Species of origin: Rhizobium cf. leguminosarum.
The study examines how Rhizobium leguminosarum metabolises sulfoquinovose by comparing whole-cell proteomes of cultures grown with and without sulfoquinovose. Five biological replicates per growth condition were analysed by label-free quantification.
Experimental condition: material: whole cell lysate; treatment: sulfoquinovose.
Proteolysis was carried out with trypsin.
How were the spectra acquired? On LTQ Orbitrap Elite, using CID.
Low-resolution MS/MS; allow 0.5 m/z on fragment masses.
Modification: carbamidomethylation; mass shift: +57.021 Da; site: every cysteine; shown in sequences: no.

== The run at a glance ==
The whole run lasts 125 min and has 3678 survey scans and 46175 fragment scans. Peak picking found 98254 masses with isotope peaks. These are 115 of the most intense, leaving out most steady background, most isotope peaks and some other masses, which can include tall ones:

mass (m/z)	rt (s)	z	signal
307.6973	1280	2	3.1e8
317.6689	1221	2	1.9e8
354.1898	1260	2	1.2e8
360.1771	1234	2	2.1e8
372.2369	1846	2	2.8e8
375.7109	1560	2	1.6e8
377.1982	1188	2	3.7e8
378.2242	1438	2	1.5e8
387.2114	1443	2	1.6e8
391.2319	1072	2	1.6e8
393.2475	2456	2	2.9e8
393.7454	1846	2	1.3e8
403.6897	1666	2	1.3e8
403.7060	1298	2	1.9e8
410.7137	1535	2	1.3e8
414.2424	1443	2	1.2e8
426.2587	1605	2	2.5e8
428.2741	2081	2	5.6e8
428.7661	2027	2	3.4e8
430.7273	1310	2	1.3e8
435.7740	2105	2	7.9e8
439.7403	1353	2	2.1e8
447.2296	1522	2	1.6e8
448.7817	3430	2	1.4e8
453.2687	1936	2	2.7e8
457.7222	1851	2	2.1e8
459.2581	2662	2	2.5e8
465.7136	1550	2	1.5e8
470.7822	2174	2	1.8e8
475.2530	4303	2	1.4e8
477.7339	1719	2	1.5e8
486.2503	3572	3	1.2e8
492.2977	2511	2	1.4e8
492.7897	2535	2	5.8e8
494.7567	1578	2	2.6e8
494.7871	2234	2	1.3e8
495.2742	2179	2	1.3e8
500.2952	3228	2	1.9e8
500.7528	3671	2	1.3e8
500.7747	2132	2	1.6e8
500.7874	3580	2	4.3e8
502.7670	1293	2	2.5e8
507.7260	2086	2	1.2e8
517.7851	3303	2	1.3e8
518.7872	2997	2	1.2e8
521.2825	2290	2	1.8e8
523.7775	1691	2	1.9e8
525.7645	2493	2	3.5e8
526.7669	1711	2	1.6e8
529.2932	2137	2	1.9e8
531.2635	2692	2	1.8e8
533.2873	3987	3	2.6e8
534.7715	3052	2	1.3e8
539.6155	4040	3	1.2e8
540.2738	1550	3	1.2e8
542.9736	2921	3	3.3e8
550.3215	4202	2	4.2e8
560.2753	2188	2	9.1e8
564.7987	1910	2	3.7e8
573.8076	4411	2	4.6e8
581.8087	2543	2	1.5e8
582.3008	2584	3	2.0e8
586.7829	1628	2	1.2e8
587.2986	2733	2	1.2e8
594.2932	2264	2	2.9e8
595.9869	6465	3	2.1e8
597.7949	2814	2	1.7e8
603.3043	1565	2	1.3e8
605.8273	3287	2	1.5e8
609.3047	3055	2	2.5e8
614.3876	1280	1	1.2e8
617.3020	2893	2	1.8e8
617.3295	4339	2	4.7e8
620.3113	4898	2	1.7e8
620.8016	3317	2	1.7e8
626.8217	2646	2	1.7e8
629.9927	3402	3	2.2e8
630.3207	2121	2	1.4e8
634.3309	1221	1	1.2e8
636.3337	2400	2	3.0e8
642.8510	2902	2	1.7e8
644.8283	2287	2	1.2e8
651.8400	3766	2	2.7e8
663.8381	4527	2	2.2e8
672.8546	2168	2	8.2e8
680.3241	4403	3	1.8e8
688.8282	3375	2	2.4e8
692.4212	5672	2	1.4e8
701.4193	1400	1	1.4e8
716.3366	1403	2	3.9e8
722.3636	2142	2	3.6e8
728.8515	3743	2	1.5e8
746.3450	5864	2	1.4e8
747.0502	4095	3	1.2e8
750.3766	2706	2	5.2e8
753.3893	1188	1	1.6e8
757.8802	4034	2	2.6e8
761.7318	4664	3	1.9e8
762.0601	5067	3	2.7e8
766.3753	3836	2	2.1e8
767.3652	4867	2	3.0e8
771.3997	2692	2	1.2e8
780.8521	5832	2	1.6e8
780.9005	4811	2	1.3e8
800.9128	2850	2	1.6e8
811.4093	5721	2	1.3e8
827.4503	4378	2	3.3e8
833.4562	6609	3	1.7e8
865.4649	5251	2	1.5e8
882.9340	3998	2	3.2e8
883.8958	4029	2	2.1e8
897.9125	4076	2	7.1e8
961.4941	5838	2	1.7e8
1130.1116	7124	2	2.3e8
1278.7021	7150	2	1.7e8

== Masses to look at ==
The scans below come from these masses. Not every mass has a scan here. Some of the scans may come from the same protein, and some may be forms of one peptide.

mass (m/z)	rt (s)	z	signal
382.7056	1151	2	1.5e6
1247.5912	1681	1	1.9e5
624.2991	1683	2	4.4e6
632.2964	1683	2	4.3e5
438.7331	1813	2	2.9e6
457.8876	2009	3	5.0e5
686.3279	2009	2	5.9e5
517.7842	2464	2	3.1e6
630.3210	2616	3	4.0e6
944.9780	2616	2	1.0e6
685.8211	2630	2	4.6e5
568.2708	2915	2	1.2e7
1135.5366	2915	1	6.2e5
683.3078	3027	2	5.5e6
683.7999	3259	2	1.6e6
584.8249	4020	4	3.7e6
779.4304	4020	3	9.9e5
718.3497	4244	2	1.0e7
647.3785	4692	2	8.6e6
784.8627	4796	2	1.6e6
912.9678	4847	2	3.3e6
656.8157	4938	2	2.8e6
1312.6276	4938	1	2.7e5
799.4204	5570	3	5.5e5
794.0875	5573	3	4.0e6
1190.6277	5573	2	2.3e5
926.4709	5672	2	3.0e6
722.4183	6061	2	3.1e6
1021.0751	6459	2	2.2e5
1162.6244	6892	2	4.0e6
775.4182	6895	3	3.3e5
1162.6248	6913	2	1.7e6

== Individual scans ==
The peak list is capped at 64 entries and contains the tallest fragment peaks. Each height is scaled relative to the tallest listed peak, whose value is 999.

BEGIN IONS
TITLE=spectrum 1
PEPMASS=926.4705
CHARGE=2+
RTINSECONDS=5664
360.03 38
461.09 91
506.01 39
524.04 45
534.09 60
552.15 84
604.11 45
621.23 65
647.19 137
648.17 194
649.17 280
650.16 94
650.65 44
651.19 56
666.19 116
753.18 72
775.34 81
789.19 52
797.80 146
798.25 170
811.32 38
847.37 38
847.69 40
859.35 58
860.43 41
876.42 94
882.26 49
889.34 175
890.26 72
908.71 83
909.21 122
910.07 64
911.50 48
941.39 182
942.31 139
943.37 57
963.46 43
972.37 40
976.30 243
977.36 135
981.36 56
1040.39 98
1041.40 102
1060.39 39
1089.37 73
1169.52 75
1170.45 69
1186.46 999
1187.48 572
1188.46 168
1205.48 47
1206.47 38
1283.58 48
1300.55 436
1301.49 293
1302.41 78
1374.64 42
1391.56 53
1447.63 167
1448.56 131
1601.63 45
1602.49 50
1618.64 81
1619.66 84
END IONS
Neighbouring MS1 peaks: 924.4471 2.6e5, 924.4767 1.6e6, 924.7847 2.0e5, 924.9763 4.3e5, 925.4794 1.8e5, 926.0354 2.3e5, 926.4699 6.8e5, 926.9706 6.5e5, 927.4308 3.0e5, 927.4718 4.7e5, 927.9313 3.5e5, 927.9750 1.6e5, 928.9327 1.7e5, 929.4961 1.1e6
Candidate sequences: {"TGVFFNPLSNQWNLSK": "99%"}
Explained peaks: y10+ (1186.46); y10+ 13C (1187.48); y11+ (1300.55); y11+ 13C (1301.49); b6-NH3+ (649.17); y8+ (976.30); b6-H2O+ (648.17); y7+ (889.34); y13++ (798.25); y12+ (1447.63); y5+ (647.19); y8+ 13C (977.36); y12+ 13C (1448.56); b6+ (666.19); b6-NH3+ 13C (650.16); b8+ (876.42); y4+ (461.09); b5+ (552.15); b14+ 13C (1619.66); y6+ (775.34); b14+ (1618.64); y10-NH3+ (1169.52); y9+ (1089.37); y7+ 13C (890.26); y10-NH3+ 13C (1170.45); b5-H2O+ (534.09); b8-NH3+ (859.35); b12+ (1391.56); b14-NH3+ 13C (1602.49); y11-NH3+ (1283.58); b11+ (1205.48); b14-NH3+ (1601.63); y11++ (650.65); b9+ (963.46); b12-NH3+ (1374.64); b8-NH3+ 13C (860.43); b10-NH3+ (1060.39); b11+ 13C (1206.47); y14++ (847.37)

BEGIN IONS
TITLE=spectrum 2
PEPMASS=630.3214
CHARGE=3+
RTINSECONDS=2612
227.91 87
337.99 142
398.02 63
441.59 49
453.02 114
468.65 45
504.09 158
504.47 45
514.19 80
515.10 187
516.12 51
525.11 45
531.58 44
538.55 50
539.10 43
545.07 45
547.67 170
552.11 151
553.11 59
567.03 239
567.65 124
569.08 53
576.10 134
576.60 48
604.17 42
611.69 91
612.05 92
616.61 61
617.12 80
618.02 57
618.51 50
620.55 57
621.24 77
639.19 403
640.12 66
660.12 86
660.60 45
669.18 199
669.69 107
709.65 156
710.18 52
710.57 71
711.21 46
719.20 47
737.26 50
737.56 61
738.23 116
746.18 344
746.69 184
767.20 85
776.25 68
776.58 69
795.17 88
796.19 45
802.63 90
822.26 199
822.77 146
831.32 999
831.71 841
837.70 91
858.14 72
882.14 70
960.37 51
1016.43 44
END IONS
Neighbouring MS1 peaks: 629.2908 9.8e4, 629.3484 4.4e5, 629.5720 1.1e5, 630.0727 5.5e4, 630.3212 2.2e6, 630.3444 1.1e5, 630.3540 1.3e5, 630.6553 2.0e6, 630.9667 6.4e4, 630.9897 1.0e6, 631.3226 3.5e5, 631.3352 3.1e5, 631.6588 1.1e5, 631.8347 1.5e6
Candidate sequences: {"NIGIASTHAAASGVSVDYR": "99%"}
Explained peaks: y17++ (831.32); y5+ (639.19); y15++ (746.18); b15++ (669.18); y17-H2O++ (822.26); b12++ (547.67); y4+ (552.11); y2+ (337.99); b13++ (576.10); b13-NH3++ or b13-H2O++ (567.65); y6+ (738.23); y3+ (453.02); y16++ (802.63); y7+ (795.17); b2+ (227.91); b17-H2O++ (767.20); y5-H2O+ (621.24); y4+ 13C (553.11); y8++ (441.59); y7+ 13C (796.19)

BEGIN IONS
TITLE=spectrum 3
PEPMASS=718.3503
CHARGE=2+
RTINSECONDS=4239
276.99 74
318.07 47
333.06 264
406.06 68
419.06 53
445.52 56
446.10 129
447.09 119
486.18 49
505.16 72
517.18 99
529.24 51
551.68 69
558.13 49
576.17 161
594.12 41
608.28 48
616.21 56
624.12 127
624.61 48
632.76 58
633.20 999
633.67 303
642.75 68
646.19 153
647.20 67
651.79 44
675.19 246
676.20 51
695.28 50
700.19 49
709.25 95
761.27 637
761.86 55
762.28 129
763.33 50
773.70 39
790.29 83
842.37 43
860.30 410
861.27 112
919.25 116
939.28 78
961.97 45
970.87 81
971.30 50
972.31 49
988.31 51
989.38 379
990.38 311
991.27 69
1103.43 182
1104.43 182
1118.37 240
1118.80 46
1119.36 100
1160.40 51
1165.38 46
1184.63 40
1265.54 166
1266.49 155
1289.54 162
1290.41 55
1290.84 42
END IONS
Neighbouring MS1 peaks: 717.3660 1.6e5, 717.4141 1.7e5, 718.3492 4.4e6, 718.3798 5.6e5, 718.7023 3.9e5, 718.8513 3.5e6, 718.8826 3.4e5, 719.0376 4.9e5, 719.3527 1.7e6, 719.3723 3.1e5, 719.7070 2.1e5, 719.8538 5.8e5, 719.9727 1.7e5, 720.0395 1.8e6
Candidate sequences: {"AVFEEVDEALGEK": "99%"}
Explained peaks: y11++ (633.20); y7+ (761.27); y8+ (860.30); y9+ (989.38); y3+ (333.06); b6+ (675.19); y10+ (1118.37); b10+ (1103.43); y11+ (1265.54); b12+ (1289.54); b5+ (576.17); y11+ 13C (1266.49); y6+ (646.19); y4+ (446.10); b4+ (447.09); b8+ (919.25); y8+ 13C (861.27); y5+ (517.18); p-H2O++ (709.25); b7+ (790.29); b12+ 13C (1290.41); a4+ (419.06); b6+ 13C (676.20); b11+ (1160.40); y9-H2O+ (971.30); b5-H2O+ (558.13); b3+ (318.07); y8-H2O+ (842.37)

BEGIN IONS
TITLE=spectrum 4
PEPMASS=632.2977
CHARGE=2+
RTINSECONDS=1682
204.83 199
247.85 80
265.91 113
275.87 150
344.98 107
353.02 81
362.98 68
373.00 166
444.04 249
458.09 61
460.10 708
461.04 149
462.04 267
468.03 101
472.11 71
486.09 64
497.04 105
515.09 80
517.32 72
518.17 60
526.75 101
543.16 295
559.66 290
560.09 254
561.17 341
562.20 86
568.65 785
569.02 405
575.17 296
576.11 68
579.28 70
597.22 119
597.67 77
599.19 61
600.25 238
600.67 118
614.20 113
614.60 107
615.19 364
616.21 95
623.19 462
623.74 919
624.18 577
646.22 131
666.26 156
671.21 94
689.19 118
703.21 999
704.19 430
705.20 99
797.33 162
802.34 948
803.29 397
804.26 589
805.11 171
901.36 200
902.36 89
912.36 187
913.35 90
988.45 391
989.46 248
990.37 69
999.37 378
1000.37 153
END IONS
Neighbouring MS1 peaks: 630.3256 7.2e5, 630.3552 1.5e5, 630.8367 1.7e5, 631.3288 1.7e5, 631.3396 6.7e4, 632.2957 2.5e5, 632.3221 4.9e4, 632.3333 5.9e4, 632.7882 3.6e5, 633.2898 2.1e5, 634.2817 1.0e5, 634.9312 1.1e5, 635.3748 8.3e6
Candidate sequences: {"M(ox)GASVVGADPSEK": "99%"}
Explained peaks: y7+ (703.21); y8+ (802.34); y4+ (460.10); b9+ (804.26); p-NH3++ (624.18); p-H2O++ (623.19); y7+ 13C (704.19); y8+ 13C (803.29); y10+ (988.45); b6+ (561.17); y5+ (575.17); b6-H2O+ (543.16); b5+ (462.04); b5-H2O+ (444.04); y10+ 13C (989.46); b7-H2O+ (600.25); y9+ or b10+ (901.36); b2+ (204.83); b9+ 13C (805.11); b3+ or y2+ (275.87); y4+ 13C (461.04); y6+ (646.22); b8+ (689.19); b4-H2O+ (344.98); b8-H2O+ (671.21); b6+ 13C (562.20); y5+ 13C (576.11)

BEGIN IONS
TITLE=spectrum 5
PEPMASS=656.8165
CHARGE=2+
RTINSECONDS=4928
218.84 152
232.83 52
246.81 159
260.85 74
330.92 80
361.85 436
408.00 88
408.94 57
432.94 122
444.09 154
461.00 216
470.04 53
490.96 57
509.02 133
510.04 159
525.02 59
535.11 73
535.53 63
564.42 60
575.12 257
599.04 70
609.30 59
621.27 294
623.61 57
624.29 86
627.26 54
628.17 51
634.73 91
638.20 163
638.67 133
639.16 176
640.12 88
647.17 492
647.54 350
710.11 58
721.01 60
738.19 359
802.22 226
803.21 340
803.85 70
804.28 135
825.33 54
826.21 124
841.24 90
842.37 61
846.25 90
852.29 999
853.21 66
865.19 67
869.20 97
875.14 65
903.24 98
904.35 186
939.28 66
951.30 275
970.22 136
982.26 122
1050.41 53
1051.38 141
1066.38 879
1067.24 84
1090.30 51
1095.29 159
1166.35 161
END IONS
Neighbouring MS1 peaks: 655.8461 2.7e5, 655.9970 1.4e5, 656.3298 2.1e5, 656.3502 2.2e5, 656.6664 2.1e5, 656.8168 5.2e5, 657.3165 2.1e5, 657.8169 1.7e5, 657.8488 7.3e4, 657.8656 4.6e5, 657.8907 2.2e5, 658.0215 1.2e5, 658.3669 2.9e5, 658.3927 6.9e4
Candidate sequences: {"DMDVNYMLLAK": "99%"}
Explained peaks: y7+ (852.29); y9+ (1066.38); b3+ (361.85); y6+ (738.19); p-H2O++ (647.54); y8+ (951.30); y5+ or b5+ (575.12); b4+ (461.00); b10+ (1166.35); b2+ (246.81); b9+ (1095.29); y4+ (444.09); a2+ (218.84); a4+ (432.94); b8+ (982.26); b7+ (869.20); y9+ 13C (1067.24); y3+ (330.92); y10++ (599.04); y7+ 13C (853.21); b6-NH3+ (721.01); a6+ (710.11)

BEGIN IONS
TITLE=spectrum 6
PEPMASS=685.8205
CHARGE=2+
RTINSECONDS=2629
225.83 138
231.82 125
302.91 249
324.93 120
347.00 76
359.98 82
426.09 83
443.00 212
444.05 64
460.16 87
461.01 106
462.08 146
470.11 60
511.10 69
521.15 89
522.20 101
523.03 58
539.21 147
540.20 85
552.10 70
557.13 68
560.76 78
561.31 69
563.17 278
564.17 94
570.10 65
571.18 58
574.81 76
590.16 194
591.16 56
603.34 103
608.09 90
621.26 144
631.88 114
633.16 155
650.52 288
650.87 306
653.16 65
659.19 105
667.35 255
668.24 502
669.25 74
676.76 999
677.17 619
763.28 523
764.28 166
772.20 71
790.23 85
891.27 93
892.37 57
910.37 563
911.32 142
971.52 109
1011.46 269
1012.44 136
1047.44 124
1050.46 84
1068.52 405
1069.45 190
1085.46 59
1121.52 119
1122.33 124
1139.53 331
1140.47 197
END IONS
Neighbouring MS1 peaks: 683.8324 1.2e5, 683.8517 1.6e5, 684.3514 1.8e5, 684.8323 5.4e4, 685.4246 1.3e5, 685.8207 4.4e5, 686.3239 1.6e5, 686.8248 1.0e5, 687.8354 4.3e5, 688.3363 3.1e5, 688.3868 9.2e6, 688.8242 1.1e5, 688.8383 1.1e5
Candidate sequences: {"CAAGTFSLTDTAR": "99%"}
Explained peaks: p-H2O++ (676.76); y8+ (910.37); y7+ (763.28); y10+ (1068.52); y11+ (1139.53); y5+ (563.17); y9+ (1011.46); b3+ (302.91); b5-H2O+ (443.00); y11+ 13C (1140.47); b6-H2O+ (590.16); y10+ 13C (1069.45); y7+ 13C (764.28); y4+ (462.08); y8+ 13C (911.32); y9+ 13C (1012.44); y11-H2O+ (1121.52); b5+ (461.01); y5+ 13C (564.17); b9-H2O+ (891.27); b6+ (608.09); b8-H2O+ (790.23); y10-H2O+ (1050.46); b4+ (359.98); y3+ (347.00); y11-H2O++ (561.31)

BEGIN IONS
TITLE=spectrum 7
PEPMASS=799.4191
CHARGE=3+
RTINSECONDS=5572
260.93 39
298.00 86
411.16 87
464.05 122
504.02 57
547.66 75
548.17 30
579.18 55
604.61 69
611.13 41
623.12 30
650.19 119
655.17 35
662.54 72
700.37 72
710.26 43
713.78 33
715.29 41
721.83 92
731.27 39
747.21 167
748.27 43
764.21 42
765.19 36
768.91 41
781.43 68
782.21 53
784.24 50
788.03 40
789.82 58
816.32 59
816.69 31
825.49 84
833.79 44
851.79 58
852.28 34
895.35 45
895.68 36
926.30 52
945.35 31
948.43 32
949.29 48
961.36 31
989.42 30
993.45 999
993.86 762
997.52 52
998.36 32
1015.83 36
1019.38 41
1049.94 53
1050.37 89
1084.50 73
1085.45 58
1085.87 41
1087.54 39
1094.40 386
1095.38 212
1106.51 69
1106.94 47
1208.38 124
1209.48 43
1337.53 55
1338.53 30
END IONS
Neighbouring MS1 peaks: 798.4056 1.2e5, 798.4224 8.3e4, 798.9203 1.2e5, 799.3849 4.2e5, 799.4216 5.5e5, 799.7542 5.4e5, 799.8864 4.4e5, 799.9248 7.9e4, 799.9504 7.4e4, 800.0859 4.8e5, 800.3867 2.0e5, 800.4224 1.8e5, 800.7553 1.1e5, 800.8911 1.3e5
Candidate sequences: {"AILLPVSAPFHSTLMAPAADAM(ox)R": "98%"}
Explained peaks: y19++ (993.45); y7+ (747.21); y6+ (650.19); y20++ (1050.37); b4+ (411.16); b3+ (298.00); b16++ (825.49); y21++ (1106.51); b15++ (789.82); y16++ (851.79); y5+ (579.18); y9+ (949.29); y17++ (895.35); y7+ 13C (748.27)

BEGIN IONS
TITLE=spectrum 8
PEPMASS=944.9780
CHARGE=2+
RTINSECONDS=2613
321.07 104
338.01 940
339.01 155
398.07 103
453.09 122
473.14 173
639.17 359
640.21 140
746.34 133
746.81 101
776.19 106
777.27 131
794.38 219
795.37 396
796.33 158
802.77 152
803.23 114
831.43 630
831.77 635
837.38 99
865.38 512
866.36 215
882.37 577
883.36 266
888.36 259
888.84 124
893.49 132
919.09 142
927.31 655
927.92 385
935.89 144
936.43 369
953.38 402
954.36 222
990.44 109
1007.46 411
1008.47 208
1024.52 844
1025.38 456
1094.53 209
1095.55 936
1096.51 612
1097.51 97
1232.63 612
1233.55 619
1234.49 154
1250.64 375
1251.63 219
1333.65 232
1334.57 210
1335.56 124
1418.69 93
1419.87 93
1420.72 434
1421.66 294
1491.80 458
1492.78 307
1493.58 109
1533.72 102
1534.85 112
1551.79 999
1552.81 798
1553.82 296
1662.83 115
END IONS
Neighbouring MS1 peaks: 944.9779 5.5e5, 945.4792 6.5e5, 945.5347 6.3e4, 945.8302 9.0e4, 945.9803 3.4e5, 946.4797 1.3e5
The same neutral mass as scan 2, at another charge and at about the same time. The peaks in common include that scan's y2+, y3+, y5+, y7+, y15++ and y17++.
Candidate sequences: {"NIGIASTHAAASGVSVDYR": "99%"}
Explained peaks: b17+ (1551.79); y2+ (338.01); y11+ (1095.55); y10+ (1024.52); b17+ 13C (1552.81); y17++ (831.77); b14-NH3+ (1233.55); y12+ (1232.63); y11+ 13C (1096.51); y8+ (882.37); b9+ (865.38); y15+ (1491.80); y10+ 13C (1025.38); y14+ (1420.72); b11+ (1007.46); y9+ (953.38); y7+ (795.37); b14+ (1250.64); y5+ (639.17); y15+ 13C (1492.78); y14+ 13C (1421.66); y8+ 13C (883.36); y13+ (1333.65); y9+ 13C (954.36); b8+ (794.38); b14+ 13C (1251.63); b9+ 13C (866.36); y13+ 13C (1334.57); b12+ (1094.53); b11+ 13C (1008.47); y7+ 13C (796.33); b14-NH3+ 13C (1234.49); p-H2O++ (935.89); y15++ (746.34); b8-NH3+ or y7-H2O+ (777.27); y3+ (453.09); b11-NH3+ (990.44); y2-NH3+ (321.07); b4+ (398.07); b17-H2O+ (1533.72); a9+ (837.38); b16-H2O+ (1418.69)

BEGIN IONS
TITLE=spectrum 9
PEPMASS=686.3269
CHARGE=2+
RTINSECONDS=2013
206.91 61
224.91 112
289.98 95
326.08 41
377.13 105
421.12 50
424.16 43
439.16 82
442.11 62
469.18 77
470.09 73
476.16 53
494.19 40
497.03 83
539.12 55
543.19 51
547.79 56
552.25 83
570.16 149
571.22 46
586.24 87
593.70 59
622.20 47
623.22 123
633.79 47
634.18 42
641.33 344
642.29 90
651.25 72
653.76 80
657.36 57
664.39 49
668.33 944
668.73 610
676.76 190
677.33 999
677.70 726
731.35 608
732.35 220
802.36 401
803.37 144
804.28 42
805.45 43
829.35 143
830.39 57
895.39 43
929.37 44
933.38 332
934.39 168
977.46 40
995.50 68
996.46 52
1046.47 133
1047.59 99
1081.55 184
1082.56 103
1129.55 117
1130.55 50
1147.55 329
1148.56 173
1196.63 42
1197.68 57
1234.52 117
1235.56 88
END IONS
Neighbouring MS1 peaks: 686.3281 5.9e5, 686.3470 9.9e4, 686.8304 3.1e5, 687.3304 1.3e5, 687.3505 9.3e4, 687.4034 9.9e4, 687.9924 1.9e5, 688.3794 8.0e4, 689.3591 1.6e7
Candidate sequences: {"HSTLMAPAADAMR": "99%"}
Explained peaks: p-H2O++ (677.33); y7+ (731.35); y8+ (802.36); b6+ (641.33); y9+ (933.38); y11+ (1147.55); y7+ 13C (732.35); y11+ 13C (1148.56); y9+ 13C (934.39); b5+ (570.16); y8+ 13C (803.37); y10+ (1046.47); b6-H2O+ (623.22); y12+ (1234.52); y11-H2O+ (1129.55); b2+ (224.91); y3+ (377.13); y10+ 13C (1047.59); b6+ 13C (642.29); y12+ 13C (1235.56); b5-H2O+ (552.25); b4+ (439.16); b10+ (995.50); b2-H2O+ (206.91); b10+ 13C (996.46); b4-H2O+ (421.12); b5+ 13C (571.22); y6+ (634.18); b3+ (326.08); b10-H2O+ (977.46)

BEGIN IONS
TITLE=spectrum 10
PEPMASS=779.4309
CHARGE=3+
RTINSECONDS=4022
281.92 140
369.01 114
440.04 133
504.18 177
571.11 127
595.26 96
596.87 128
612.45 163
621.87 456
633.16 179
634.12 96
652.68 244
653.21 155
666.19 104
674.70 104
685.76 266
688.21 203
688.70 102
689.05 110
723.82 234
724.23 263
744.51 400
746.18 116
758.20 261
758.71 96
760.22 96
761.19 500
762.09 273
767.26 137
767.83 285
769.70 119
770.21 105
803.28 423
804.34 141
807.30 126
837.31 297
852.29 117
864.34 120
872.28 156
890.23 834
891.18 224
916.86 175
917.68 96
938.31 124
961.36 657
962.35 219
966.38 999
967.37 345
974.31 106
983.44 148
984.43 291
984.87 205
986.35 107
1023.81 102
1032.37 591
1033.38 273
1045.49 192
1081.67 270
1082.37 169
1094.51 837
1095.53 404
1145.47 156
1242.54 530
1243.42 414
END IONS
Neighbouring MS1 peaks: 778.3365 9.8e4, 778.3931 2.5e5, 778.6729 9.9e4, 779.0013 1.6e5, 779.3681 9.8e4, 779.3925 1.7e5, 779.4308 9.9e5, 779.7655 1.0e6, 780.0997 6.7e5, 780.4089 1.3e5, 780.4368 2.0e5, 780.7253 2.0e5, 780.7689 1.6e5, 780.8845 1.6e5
Candidate sequences: {"LVRPEELEKPLAASGLEITDR": "99%"}
Explained peaks: b8+ (966.38); b9+ (1094.51); y8+ (890.23); y9+ (961.36); y10+ (1032.37); y12+ (1242.54); y12++ (621.87); y7+ (803.28); y12+ 13C (1243.42); b9+ 13C (1095.53); b8+ 13C (967.37); b7+ (837.31); y18++ (984.43); b14++ (767.83); y10+ 13C (1033.38); b20++ (1081.67); y13++ (685.76); b6+ (724.23); b11++ (652.68); b13++ (723.82); y8+ 13C (891.18); y9+ 13C (962.35); b12++ (688.21); y5+ (633.16); y4+ (504.18); b17++ (916.86); y11+ (1145.47); y8-H2O+ (872.28); y7+ 13C (804.34); y15++ (807.30); b16++ (852.29); y6+ (746.18); b5+ (595.26); y5+ 13C (634.12)

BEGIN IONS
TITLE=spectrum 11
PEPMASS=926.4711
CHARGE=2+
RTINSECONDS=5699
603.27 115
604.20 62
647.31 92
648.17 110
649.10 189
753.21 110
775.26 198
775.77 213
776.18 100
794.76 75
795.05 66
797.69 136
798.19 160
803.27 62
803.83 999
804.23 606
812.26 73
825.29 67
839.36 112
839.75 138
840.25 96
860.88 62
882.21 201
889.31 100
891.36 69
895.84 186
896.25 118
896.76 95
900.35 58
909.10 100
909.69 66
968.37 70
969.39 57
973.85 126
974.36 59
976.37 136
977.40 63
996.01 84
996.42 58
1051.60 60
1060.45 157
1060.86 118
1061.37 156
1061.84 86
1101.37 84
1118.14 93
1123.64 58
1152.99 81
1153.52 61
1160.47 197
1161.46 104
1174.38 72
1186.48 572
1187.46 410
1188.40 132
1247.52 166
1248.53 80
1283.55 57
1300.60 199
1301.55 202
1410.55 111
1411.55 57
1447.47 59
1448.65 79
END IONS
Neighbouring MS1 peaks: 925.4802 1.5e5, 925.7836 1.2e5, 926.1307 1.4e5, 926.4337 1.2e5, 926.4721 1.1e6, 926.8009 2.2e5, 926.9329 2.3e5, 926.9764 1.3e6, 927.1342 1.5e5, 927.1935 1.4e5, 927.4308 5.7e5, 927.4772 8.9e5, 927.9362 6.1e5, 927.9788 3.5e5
The same precursor as scan 1. The peaks in common include that scan's y5+, y6+, y7+, y8+, y10+ and y11+.
Candidate sequences: {"TGVFFNPLSNQWNLSK": "99%"}
Explained peaks: y10+ (1186.48); y10+ 13C (1187.46); y11+ 13C (1301.55); y11+ (1300.60); y6+ (775.26); b10-NH3+ (1060.45); y8+ (976.37); b6-H2O+ (648.17); y7+ (889.31); y5+ (647.31); y8+ 13C (977.40); y11-NH3+ (1283.55)

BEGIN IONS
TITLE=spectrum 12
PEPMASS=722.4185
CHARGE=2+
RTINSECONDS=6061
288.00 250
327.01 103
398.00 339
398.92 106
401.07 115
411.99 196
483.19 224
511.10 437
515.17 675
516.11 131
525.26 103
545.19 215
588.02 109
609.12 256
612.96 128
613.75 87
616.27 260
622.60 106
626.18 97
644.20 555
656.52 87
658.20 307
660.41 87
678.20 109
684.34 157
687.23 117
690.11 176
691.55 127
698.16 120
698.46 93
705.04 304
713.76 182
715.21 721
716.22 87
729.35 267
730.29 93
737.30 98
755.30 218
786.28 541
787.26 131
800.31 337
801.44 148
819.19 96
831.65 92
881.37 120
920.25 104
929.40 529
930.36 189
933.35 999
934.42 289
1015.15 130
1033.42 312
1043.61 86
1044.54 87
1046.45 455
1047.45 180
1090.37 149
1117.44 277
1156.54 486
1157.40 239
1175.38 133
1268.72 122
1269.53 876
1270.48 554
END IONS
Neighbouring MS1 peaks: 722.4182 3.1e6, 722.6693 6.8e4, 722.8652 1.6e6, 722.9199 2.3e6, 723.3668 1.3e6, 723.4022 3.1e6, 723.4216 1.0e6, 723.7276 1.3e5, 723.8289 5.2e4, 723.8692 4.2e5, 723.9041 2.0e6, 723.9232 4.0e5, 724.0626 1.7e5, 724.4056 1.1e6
Candidate sequences: {"AAALAIFAAENILR": "99%"}
Explained peaks: y8+ (933.35); b13+ (1269.53); y6+ (715.21); y4+ (515.17); y5+ (644.20); b13+ 13C (1270.48); y7+ (786.28); b10+ (929.40); b12+ (1156.54); y9+ (1046.45); b6+ (511.10); b5+ (398.00); b9+ (800.31); b7+ (658.20); y8+ 13C (934.42); y10+ (1117.44); b8+ (729.35); y2+ (288.00); b12+ 13C (1157.40); a6+ (483.19); b10+ 13C (930.36); y9+ 13C (1047.45); b9+ 13C (801.44); y4+ 13C (516.11); y7+ 13C (787.26); y3+ (401.07); b5+ 13C (398.92); b4+ (327.01); y5-H2O+ (626.18); b8+ 13C (730.29); y6+ 13C (716.22)

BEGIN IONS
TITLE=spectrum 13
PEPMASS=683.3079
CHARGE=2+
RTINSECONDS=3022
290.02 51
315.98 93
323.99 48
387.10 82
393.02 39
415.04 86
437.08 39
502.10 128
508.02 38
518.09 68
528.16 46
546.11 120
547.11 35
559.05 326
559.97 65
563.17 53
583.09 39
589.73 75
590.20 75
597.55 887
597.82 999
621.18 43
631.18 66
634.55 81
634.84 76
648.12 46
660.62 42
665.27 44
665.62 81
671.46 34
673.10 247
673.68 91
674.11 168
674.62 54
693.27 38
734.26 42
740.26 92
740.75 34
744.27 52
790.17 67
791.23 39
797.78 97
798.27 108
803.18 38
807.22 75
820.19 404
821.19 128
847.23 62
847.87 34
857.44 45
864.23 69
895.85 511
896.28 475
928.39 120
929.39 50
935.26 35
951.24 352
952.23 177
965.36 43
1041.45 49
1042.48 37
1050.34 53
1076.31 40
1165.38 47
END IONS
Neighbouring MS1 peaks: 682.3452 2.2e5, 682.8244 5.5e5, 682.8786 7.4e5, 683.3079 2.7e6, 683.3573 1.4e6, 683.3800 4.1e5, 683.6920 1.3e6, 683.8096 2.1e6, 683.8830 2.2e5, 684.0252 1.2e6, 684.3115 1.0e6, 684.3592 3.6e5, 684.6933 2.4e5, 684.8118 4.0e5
Candidate sequences: {"LSDVMFNGPDDR": "99%"}
Explained peaks: y7+ (820.19); y8+ (951.24); y5+ (559.05); y6+ (673.10); y8+ 13C (952.23); y7+ 13C (821.19); y4+ (502.10); b5+ (546.11); b3+ (315.98); b4+ (415.04); a4+ (387.10); b7+ (807.22); b8+ (864.23); a5+ (518.09); b7-NH3+ (790.17); y5+ 13C (559.97); b8-NH3+ (847.23); y9+ (1050.34); y2+ (290.02); y10+ (1165.38); b5-H2O+ (528.16); b10+ (1076.31); y10++ (583.09); b7-NH3+ 13C (791.23); y7-NH3+ (803.18); b6+ (693.27); b5+ 13C (547.11)

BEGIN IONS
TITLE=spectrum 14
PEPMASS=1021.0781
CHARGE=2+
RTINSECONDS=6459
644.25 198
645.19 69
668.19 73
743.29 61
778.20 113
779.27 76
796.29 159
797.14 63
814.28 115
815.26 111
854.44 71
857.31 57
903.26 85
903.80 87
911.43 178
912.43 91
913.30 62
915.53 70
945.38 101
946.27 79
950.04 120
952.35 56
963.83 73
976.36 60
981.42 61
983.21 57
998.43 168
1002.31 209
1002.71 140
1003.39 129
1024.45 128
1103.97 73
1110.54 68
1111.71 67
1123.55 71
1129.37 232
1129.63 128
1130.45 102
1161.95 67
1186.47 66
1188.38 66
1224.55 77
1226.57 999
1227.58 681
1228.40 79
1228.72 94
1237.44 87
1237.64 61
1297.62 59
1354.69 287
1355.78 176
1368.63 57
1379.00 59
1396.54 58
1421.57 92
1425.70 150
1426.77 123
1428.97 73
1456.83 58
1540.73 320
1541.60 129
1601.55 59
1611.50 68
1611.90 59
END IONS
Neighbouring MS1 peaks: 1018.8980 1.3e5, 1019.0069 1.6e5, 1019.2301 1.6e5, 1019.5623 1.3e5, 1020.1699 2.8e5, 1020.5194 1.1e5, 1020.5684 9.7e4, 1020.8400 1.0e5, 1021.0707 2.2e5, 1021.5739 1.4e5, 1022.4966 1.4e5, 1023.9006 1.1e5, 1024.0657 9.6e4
Candidate sequences: {"LTLTAN(deam)AQPALMAVSIAVVR picked at isotope +1": "45%", "LTLTANAQ(deam)PALMAVSIAVVR picked at isotope +1": "40%"}
Explained peaks (best match): y12+ (1226.57); y12+ 13C (1227.58); y15+ (1540.73); y13+ (1354.69); y6+ (644.25); b9+ (911.43); y13+ 13C (1355.78); b8-H2O+ (796.29); y14+ (1425.70); y15+ 13C (1541.60); y11+ (1129.63); y14+ 13C (1426.77); b8+ (814.28); y11+ 13C (1130.45); y9+ (945.38); b9+ 13C (912.43); b7-H2O+ (668.19); y19++ (963.83); y6+ 13C (645.19); b8-H2O+ 13C (797.14); y7+ (743.29); y16+ (1611.90); b13+ (1297.62); b14+ (1396.54); a14+ (1368.63)

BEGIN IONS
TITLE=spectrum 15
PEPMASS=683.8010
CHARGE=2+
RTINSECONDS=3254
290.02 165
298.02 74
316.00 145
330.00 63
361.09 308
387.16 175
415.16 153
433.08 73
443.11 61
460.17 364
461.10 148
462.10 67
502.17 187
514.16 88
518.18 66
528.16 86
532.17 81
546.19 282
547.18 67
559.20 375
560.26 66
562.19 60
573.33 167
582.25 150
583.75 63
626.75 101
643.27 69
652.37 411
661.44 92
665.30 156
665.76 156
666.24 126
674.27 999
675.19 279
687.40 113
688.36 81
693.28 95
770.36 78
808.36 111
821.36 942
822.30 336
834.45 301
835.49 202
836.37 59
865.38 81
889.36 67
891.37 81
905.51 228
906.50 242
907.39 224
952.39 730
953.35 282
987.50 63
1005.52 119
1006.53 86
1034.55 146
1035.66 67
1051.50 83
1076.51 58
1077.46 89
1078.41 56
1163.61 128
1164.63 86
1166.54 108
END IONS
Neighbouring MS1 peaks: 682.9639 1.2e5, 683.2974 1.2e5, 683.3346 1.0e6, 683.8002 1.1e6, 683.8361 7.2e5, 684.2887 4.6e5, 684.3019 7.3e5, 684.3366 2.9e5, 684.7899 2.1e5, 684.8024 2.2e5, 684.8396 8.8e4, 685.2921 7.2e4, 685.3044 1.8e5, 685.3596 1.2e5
Against scan 13, this peptide measures about 0.99 Da heavier. The peaks in common include scan 13's b3+, b4+, b5+, b6+, y2+, y4+ and y5+.
Candidate sequences: {"LSDVMFN(deam)GPDDR": "99%"}
Explained peaks: y6+ (674.27); y7+ (821.36); y8+ (952.39); y5+ (559.20); y7+ 13C (822.30); y8+ 13C (953.35); b5+ (546.19); y6+ 13C (675.19); y4+ (502.17); a4+ or y3-H2O+ (387.16); y2+ (290.02); a6+ (665.30); b4+ (415.16); b3+ (316.00); b7+ (808.36); y10+ (1166.54); b6+ (693.28); b10+ (1077.46); b5-H2O+ (528.16); y9+ (1051.50); b8+ (865.38); b3-H2O+ (298.02); b5+ 13C (547.18); y5+ 13C (560.26); a5+ (518.18); y10++ (583.75); b10+ 13C (1078.41)

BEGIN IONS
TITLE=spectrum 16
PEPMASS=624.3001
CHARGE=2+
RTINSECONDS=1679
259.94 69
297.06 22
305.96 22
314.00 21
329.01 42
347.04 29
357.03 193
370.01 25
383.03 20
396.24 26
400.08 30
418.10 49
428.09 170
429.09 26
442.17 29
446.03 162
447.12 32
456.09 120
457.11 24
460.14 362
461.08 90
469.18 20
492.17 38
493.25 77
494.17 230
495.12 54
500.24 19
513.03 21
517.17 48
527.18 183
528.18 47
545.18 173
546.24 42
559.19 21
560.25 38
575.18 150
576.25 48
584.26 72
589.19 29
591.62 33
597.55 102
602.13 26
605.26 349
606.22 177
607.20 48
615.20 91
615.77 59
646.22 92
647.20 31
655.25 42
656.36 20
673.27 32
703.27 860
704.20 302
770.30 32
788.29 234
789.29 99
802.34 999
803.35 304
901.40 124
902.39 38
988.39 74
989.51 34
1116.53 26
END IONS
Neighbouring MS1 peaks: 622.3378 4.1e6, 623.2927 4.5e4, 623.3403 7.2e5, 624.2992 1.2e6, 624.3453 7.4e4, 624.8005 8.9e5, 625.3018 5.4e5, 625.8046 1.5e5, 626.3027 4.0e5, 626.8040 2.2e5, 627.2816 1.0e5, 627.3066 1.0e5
Against scan 4, this peptide measures about 16.00 Da lighter. Shared peaks include scan 4's y4+, y5+, y6+, y7+, y8+ and y10+. Moved by the same mass: scan 4's b5+ to 446.03, b6+ to 545.18, b8+ to 673.27, b9+ to 788.29.
Candidate sequences: {"MGASVVGADPSEK": "99%"}
Explained peaks: y8+ (802.34); y7+ (703.27); y4+ (460.14); y8+ 13C (803.35); y7+ 13C (704.20); b9+ (788.29); b6-H2O+ (527.18); b6+ (545.18); b5-H2O+ (428.09); b5+ (446.03); y5+ (575.18); y9+ (901.40); b9+ 13C (789.29); y6+ (646.22); p-H2O++ (615.20); y4+ 13C (461.08); y10+ (988.39); b7-H2O+ (584.26); b3+ (259.94); a5+ (418.10); a6+ (517.17); y5+ 13C (576.25); b6-H2O+ 13C (528.18); b6+ 13C (546.24); b8-H2O+ (655.25); b4-H2O+ (329.01); y9+ 13C (902.39); y10+ 13C (989.51); b9-H2O+ (770.30); b5+ 13C (447.12); b8+ (673.27); y6+ 13C (647.20); b4+ (347.04); y12+ (1116.53); b7+ (602.13); b8-H2O+ 13C (656.36)

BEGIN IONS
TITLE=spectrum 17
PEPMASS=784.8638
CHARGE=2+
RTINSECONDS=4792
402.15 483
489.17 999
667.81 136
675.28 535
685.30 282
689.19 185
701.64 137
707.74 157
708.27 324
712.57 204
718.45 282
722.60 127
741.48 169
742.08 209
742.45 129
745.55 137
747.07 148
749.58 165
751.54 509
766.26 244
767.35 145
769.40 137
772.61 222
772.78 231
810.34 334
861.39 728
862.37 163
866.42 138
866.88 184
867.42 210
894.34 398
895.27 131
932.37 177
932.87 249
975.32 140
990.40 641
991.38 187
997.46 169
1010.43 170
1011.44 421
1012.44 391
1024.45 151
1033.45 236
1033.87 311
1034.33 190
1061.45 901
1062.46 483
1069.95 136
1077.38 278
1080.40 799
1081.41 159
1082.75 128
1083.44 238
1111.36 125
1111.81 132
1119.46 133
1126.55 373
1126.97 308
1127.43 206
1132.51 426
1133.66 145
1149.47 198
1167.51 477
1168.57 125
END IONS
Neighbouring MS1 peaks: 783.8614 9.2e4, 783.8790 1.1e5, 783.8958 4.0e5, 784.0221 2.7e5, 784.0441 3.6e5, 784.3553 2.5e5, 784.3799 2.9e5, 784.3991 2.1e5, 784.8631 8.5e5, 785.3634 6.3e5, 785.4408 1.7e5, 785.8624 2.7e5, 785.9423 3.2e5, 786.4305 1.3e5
Candidate sequences: {"FSAMAAEWWSPTGK": "99%"}
Explained peaks: y5+ (489.17); y9+ (1061.45); b9+ (1080.40); y7+ (861.39); y8+ (990.40); y6+ (675.28); y4+ (402.15); y9+ 13C (1062.46); b10+ (1167.51); y10+ (1132.51); b8+ (894.34); b7+ (708.27); b10-H2O+ (1149.47); y8+ 13C (991.38); y7+ 13C (862.37); b9+ 13C (1081.41); y10+ 13C (1133.66); y12++ (667.81); b8+ 13C (895.27); b10+ 13C (1168.57)

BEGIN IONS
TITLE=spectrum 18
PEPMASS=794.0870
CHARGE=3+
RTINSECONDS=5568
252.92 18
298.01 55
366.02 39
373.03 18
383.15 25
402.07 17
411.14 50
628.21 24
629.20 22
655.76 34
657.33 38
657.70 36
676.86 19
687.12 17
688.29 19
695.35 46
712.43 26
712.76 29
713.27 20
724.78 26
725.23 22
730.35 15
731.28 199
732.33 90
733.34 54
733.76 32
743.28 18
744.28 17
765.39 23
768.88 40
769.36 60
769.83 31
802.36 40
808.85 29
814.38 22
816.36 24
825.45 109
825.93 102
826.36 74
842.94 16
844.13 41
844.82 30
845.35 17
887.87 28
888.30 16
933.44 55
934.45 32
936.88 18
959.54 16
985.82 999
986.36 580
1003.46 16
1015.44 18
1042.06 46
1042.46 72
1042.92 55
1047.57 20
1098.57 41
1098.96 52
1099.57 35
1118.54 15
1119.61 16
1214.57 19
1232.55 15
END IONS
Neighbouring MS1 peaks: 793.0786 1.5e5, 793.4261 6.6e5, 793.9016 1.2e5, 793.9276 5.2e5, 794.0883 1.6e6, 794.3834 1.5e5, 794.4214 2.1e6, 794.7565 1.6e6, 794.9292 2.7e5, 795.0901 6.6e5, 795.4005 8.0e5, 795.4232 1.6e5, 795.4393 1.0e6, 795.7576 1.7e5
Compared with scan 7, the neutral mass is about 16.00 Da lighter. The peaks in common include that scan's b3+, b4+ and b16++. Shifted by that mass, divided by the ion's charge: scan 7's y7+ to 731.28, y9+ to 933.44, y16++ to 844.13, y19++ to 985.82, y20++ to 1042.06.
Candidate sequences: {"AILLPVSAPFHSTLMAPAADAMR": "90%"}
Explained peaks: y19++ (985.82); y7+ (731.28); b16++ (825.45); y7+ 13C (732.33); b3+ (298.01); y9+ (933.44); b4+ (411.14); y20++ (1042.06); y21++ (1098.57); y16++ (844.13); y8+ (802.36); y9+ 13C (934.45); b8+ (765.39)

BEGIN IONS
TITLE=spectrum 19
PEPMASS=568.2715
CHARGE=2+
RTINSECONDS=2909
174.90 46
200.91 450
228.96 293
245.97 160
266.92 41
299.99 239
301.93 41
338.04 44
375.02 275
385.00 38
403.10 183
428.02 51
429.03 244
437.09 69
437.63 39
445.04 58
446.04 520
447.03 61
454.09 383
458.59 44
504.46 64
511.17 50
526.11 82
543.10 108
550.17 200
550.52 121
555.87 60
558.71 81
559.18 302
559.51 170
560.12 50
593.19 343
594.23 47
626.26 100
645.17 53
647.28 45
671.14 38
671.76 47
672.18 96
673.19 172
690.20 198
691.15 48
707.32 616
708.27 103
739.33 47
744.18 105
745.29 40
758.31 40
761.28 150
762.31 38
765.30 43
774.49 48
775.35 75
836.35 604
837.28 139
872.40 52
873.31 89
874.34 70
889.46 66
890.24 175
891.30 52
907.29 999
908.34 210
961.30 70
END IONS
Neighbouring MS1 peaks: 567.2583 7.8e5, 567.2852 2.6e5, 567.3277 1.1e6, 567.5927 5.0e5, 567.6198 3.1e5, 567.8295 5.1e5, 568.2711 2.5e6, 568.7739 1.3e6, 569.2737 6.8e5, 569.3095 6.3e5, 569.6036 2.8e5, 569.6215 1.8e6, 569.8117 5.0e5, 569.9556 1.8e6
Candidate sequences: {"DLAENFAEAR": "99%"}
Explained peaks: y8+ (907.29); y6+ (707.32); y7+ (836.35); y4+ (446.04); a2+ (200.91); y8++ (454.09); y5+ (593.19); p-H2O++ (559.18); b2+ (228.96); y3+ (375.02); b4+ (429.03); b3+ (299.99); y8+ 13C (908.34); b6+ (690.20); b8+ (890.24); b6-NH3+ (673.19); y2+ (245.97); b7+ (761.28); y7+ 13C (837.28); b5+ (543.10); b7-NH3+ (744.18); y6+ 13C (708.27); b6-H2O+ (672.18); b8-NH3+ (873.31); b5-NH3+ (526.11); b9+ (961.30); y4+ 13C (447.03); b8+ 13C (891.30); y4-H2O+ (428.02); b6+ 13C (691.15); y5+ 13C (594.23); y1+ (174.90); b7-NH3+ 13C (745.29); b7+ 13C (762.31)

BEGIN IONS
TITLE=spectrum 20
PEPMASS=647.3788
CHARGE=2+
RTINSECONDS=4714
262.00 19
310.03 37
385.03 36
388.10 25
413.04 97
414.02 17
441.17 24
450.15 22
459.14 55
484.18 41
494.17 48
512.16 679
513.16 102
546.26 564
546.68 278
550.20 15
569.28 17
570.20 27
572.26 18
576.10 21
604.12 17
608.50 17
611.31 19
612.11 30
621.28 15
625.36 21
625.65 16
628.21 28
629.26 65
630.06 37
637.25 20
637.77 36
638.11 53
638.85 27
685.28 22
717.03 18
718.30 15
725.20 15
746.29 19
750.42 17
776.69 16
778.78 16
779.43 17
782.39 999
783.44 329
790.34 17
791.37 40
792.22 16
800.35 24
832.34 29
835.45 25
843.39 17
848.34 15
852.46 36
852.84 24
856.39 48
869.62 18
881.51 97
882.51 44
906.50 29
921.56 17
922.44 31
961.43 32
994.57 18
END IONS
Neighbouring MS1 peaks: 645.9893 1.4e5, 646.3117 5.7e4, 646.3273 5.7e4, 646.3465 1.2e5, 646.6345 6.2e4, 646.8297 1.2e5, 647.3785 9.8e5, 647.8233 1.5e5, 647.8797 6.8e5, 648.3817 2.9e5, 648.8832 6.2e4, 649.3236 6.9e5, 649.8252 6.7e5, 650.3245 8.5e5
Candidate sequences: {"SDPIVPLIANVR": "99%"}
Explained peaks: y7+ (782.39); b5+ (512.16); y10++ (546.26); y7+ 13C (783.44); b5+ 13C (513.16); b4+ (413.04); y8+ (881.51); y4+ (459.14); b5-H2O+ (494.17); y8+ 13C (882.51); a5+ (484.18); a4+ (385.03); b9+ (906.50); b8+ (835.45); y3+ (388.10); y6+ (685.28); b4+ 13C (414.02)

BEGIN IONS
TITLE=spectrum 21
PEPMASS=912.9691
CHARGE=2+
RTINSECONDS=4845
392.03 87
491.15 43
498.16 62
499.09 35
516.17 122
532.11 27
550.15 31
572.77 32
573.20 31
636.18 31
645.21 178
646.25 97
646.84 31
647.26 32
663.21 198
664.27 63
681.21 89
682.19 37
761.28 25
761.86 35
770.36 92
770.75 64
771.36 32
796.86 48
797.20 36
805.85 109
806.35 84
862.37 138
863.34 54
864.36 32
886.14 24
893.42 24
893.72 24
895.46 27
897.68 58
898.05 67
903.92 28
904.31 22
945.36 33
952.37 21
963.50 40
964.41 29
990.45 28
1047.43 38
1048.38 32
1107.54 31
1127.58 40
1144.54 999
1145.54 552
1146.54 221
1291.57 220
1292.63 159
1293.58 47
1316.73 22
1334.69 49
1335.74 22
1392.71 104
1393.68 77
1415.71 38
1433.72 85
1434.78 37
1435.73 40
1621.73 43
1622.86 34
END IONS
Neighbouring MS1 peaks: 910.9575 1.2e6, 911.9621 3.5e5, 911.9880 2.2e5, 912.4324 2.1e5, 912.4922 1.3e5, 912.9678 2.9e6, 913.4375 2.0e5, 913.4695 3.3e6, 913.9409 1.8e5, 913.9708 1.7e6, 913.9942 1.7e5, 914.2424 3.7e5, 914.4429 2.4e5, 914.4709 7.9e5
Candidate sequences: {"TIAFTFPGQGSQVVGMGK": "99%"}
Explained peaks: y12+ (1144.54); y12+ 13C (1145.54); y13+ (1291.57); b6-H2O+ (663.21); y13+ 13C (1292.63); y9+ (862.37); b5-H2O+ (516.17); y16++ (805.85); y14+ (1392.71); y15++ (770.36); b6+ (681.21); y4+ (392.03); b14+ (1433.72); y14+ 13C (1393.68); y9+ 13C (863.34); b13+ (1334.69); b16+ (1621.73); y5+ (491.15); b9+ (963.50); y12-NH3+ (1127.58); y11+ (1047.43); b14-H2O+ (1415.71); b6+ 13C (682.19); b14+ 13C (1434.78); b16+ 13C (1622.86); b9-H2O+ (945.36); y11+ 13C (1048.38); y12++ (572.77); b11+ (1107.54); b9+ 13C (964.41); p-H2O++ (903.92); y10+ (990.45); b13+ 13C (1335.74); b13-H2O+ (1316.73)

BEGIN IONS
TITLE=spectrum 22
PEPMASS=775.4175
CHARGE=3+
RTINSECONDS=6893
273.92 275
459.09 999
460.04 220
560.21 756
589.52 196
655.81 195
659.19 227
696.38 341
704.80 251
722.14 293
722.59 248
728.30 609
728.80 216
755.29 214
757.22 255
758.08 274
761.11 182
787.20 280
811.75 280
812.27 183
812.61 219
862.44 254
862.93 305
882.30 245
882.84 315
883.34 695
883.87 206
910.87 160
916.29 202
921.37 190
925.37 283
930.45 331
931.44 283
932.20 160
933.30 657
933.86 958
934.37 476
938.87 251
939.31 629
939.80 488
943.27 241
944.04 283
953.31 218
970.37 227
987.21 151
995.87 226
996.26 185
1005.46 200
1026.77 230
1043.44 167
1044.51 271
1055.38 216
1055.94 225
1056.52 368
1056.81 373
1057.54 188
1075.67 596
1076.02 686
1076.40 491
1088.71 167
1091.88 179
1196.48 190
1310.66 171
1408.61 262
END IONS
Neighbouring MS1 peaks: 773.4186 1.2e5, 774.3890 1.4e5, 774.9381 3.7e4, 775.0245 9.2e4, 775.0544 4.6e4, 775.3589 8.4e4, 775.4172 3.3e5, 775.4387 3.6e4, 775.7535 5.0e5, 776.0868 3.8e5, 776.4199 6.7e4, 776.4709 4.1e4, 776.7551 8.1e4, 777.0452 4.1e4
Candidate sequences: {"AAPVTGADEIASLLVEQVTGQVR": "99%"}
Explained peaks: y4+ (459.09); y5+ (560.21); b18++ (883.34); b22++ (1076.02); b19++ (933.30); b10+ (925.37); y7+ (787.20); y2+ (273.92); b15+ (1408.61); y14++ (757.22); b15++ (704.80); y18++ (943.27); y6+ (659.19); y4+ 13C (460.04); y8+ (916.29); y12-H2O++ or b14++ (655.81); b13+ (1196.48); b11+ (996.26); b9+ (812.27); y21++ (1091.88); y20++ (1043.44)

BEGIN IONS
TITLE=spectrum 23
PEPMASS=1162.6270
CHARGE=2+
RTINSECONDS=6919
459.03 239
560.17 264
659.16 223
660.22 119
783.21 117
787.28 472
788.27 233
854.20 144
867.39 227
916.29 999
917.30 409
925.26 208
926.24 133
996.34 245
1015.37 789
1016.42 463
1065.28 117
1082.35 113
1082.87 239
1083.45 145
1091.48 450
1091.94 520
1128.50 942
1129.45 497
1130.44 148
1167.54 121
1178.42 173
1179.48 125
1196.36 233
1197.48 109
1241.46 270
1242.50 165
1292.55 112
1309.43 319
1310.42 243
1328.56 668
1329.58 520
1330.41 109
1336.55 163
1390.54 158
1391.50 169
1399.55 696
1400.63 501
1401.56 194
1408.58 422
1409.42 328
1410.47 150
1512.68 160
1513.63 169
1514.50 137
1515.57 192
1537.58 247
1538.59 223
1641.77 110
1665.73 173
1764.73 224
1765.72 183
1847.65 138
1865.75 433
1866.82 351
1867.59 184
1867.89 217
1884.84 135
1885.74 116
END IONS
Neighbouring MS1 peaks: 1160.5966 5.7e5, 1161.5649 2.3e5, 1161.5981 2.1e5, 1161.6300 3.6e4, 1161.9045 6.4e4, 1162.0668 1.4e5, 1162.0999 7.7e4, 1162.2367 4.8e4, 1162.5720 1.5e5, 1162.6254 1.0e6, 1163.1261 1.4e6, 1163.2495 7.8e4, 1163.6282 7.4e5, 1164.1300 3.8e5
The same neutral mass as scan 22, at another charge and at about the same time. Shared peaks include that scan's b13+, b15+, y4+, y5+, y6+, y7+, y8+ and y21++.
Candidate sequences: {"AAPVTGADEIASLLVEQVTGQVR": "99%"}
Explained peaks: y8+ (916.29); y10+ (1128.50); y9+ (1015.37); y13+ (1399.55); y12+ (1328.56); y12+ 13C (1329.58); y21++ (1091.94); y13+ 13C (1400.63); y10+ 13C (1129.45); y7+ (787.28); y9+ 13C (1016.42); b19+ (1865.75); b15+ (1408.58); y8+ 13C (917.30); b19+ 13C (1866.82); b15+ 13C (1409.42); b14+ (1309.43); y11+ (1241.46); y5+ (560.17); b16+ (1537.58); b11+ (996.34); b14+ 13C (1310.42); y4+ (459.03); b13+ (1196.36); y7+ 13C (788.27); b18+ (1764.73); b16+ 13C (1538.59); y6+ (659.16); b10+ (925.26); b18+ 13C (1765.72); b13-H2O+ (1178.42); b17+ (1665.73); y14+ 13C (1513.63); y11+ 13C (1242.50); y14+ (1512.68); b15-H2O+ (1390.54); b12+ (1083.45); y18+ (1884.84); b10+ 13C (926.24); b13-H2O+ 13C (1179.48); y6+ 13C (660.22); b12-H2O+ (1065.28); y18+ 13C (1885.74); y21-H2O++ (1082.35); y15+ (1641.77); b13+ 13C (1197.48)

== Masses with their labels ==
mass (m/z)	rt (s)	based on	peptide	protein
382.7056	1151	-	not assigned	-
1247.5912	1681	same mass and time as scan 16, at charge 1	MGASVVGADPSEK	ubiG
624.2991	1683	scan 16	MGASVVGADPSEK	ubiG
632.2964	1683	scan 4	M(ox)GASVVGADPSEK	ubiG
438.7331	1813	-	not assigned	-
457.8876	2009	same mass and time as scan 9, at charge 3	HSTLMAPAADAMR	fabD
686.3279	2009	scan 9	HSTLMAPAADAMR	fabD
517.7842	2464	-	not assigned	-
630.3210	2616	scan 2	NIGIASTHAAASGVSVDYR	ubiG
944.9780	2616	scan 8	NIGIASTHAAASGVSVDYR	ubiG
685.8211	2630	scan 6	CAAGTFSLTDTAR	fabD
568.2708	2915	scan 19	DLAENFAEAR	fabD
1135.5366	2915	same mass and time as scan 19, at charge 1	DLAENFAEAR	fabD
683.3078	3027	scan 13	LSDVMFNGPDDR	fabD
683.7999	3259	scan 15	LSDVMFN(deam)GPDDR	fabD
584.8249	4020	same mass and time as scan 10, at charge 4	LVRPEELEKPLAASGLEITDR	a variant or close relative of ubiG
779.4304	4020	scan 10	LVRPEELEKPLAASGLEITDR	a variant or close relative of ubiG
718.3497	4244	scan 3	AVFEEVDEALGEK	fabD
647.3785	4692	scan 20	SDPIVPLIANVR	fabD
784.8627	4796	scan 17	FSAMAAEWWSPTGK	ubiG
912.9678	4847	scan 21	TIAFTFPGQGSQVVGMGK	fabD
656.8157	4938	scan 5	DMDVNYMLLAK	ubiG
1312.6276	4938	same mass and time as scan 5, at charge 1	DMDVNYMLLAK	ubiG
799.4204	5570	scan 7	AILLPVSAPFHSTLMAPAADAM(ox)R	fabD
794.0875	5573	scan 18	AILLPVSAPFHSTLMAPAADAMR	fabD
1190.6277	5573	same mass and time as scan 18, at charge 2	AILLPVSAPFHSTLMAPAADAMR	fabD
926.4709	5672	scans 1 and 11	TGVFFNPLSNQWNLSK	ubiG
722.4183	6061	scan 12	AAALAIFAAENILR	ubiG
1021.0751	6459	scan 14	LTLTAN(deam)AQPALMAVSIAVVR picked at isotope +1 (uncertain)	fabD
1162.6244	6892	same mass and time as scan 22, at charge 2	AAPVTGADEIASLLVEQVTGQVR	a variant or close relative of fabD
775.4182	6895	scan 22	AAPVTGADEIASLLVEQVTGQVR	a variant or close relative of fabD
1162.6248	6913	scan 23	AAPVTGADEIASLLVEQVTGQVR	a variant or close relative of fabD

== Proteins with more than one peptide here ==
- Scans 1, 2, 4, 5, 8, 10, 11, 12, 16 and 17: 7 peptides of Ubiquinone biosynthesis O-methyltransferase (ubiG, A0A6P0BHS5, Rhizobium leguminosarum) or of its close relatives.
- Scans 3, 6, 7, 9, 13, 14, 15, 18, 19, 20, 21, 22 and 23: 10 peptides of Malonyl CoA-acyl carrier protein transacylase (fabD, A0A7Y2R272, Rhizobium laguerreae) or of its close relatives.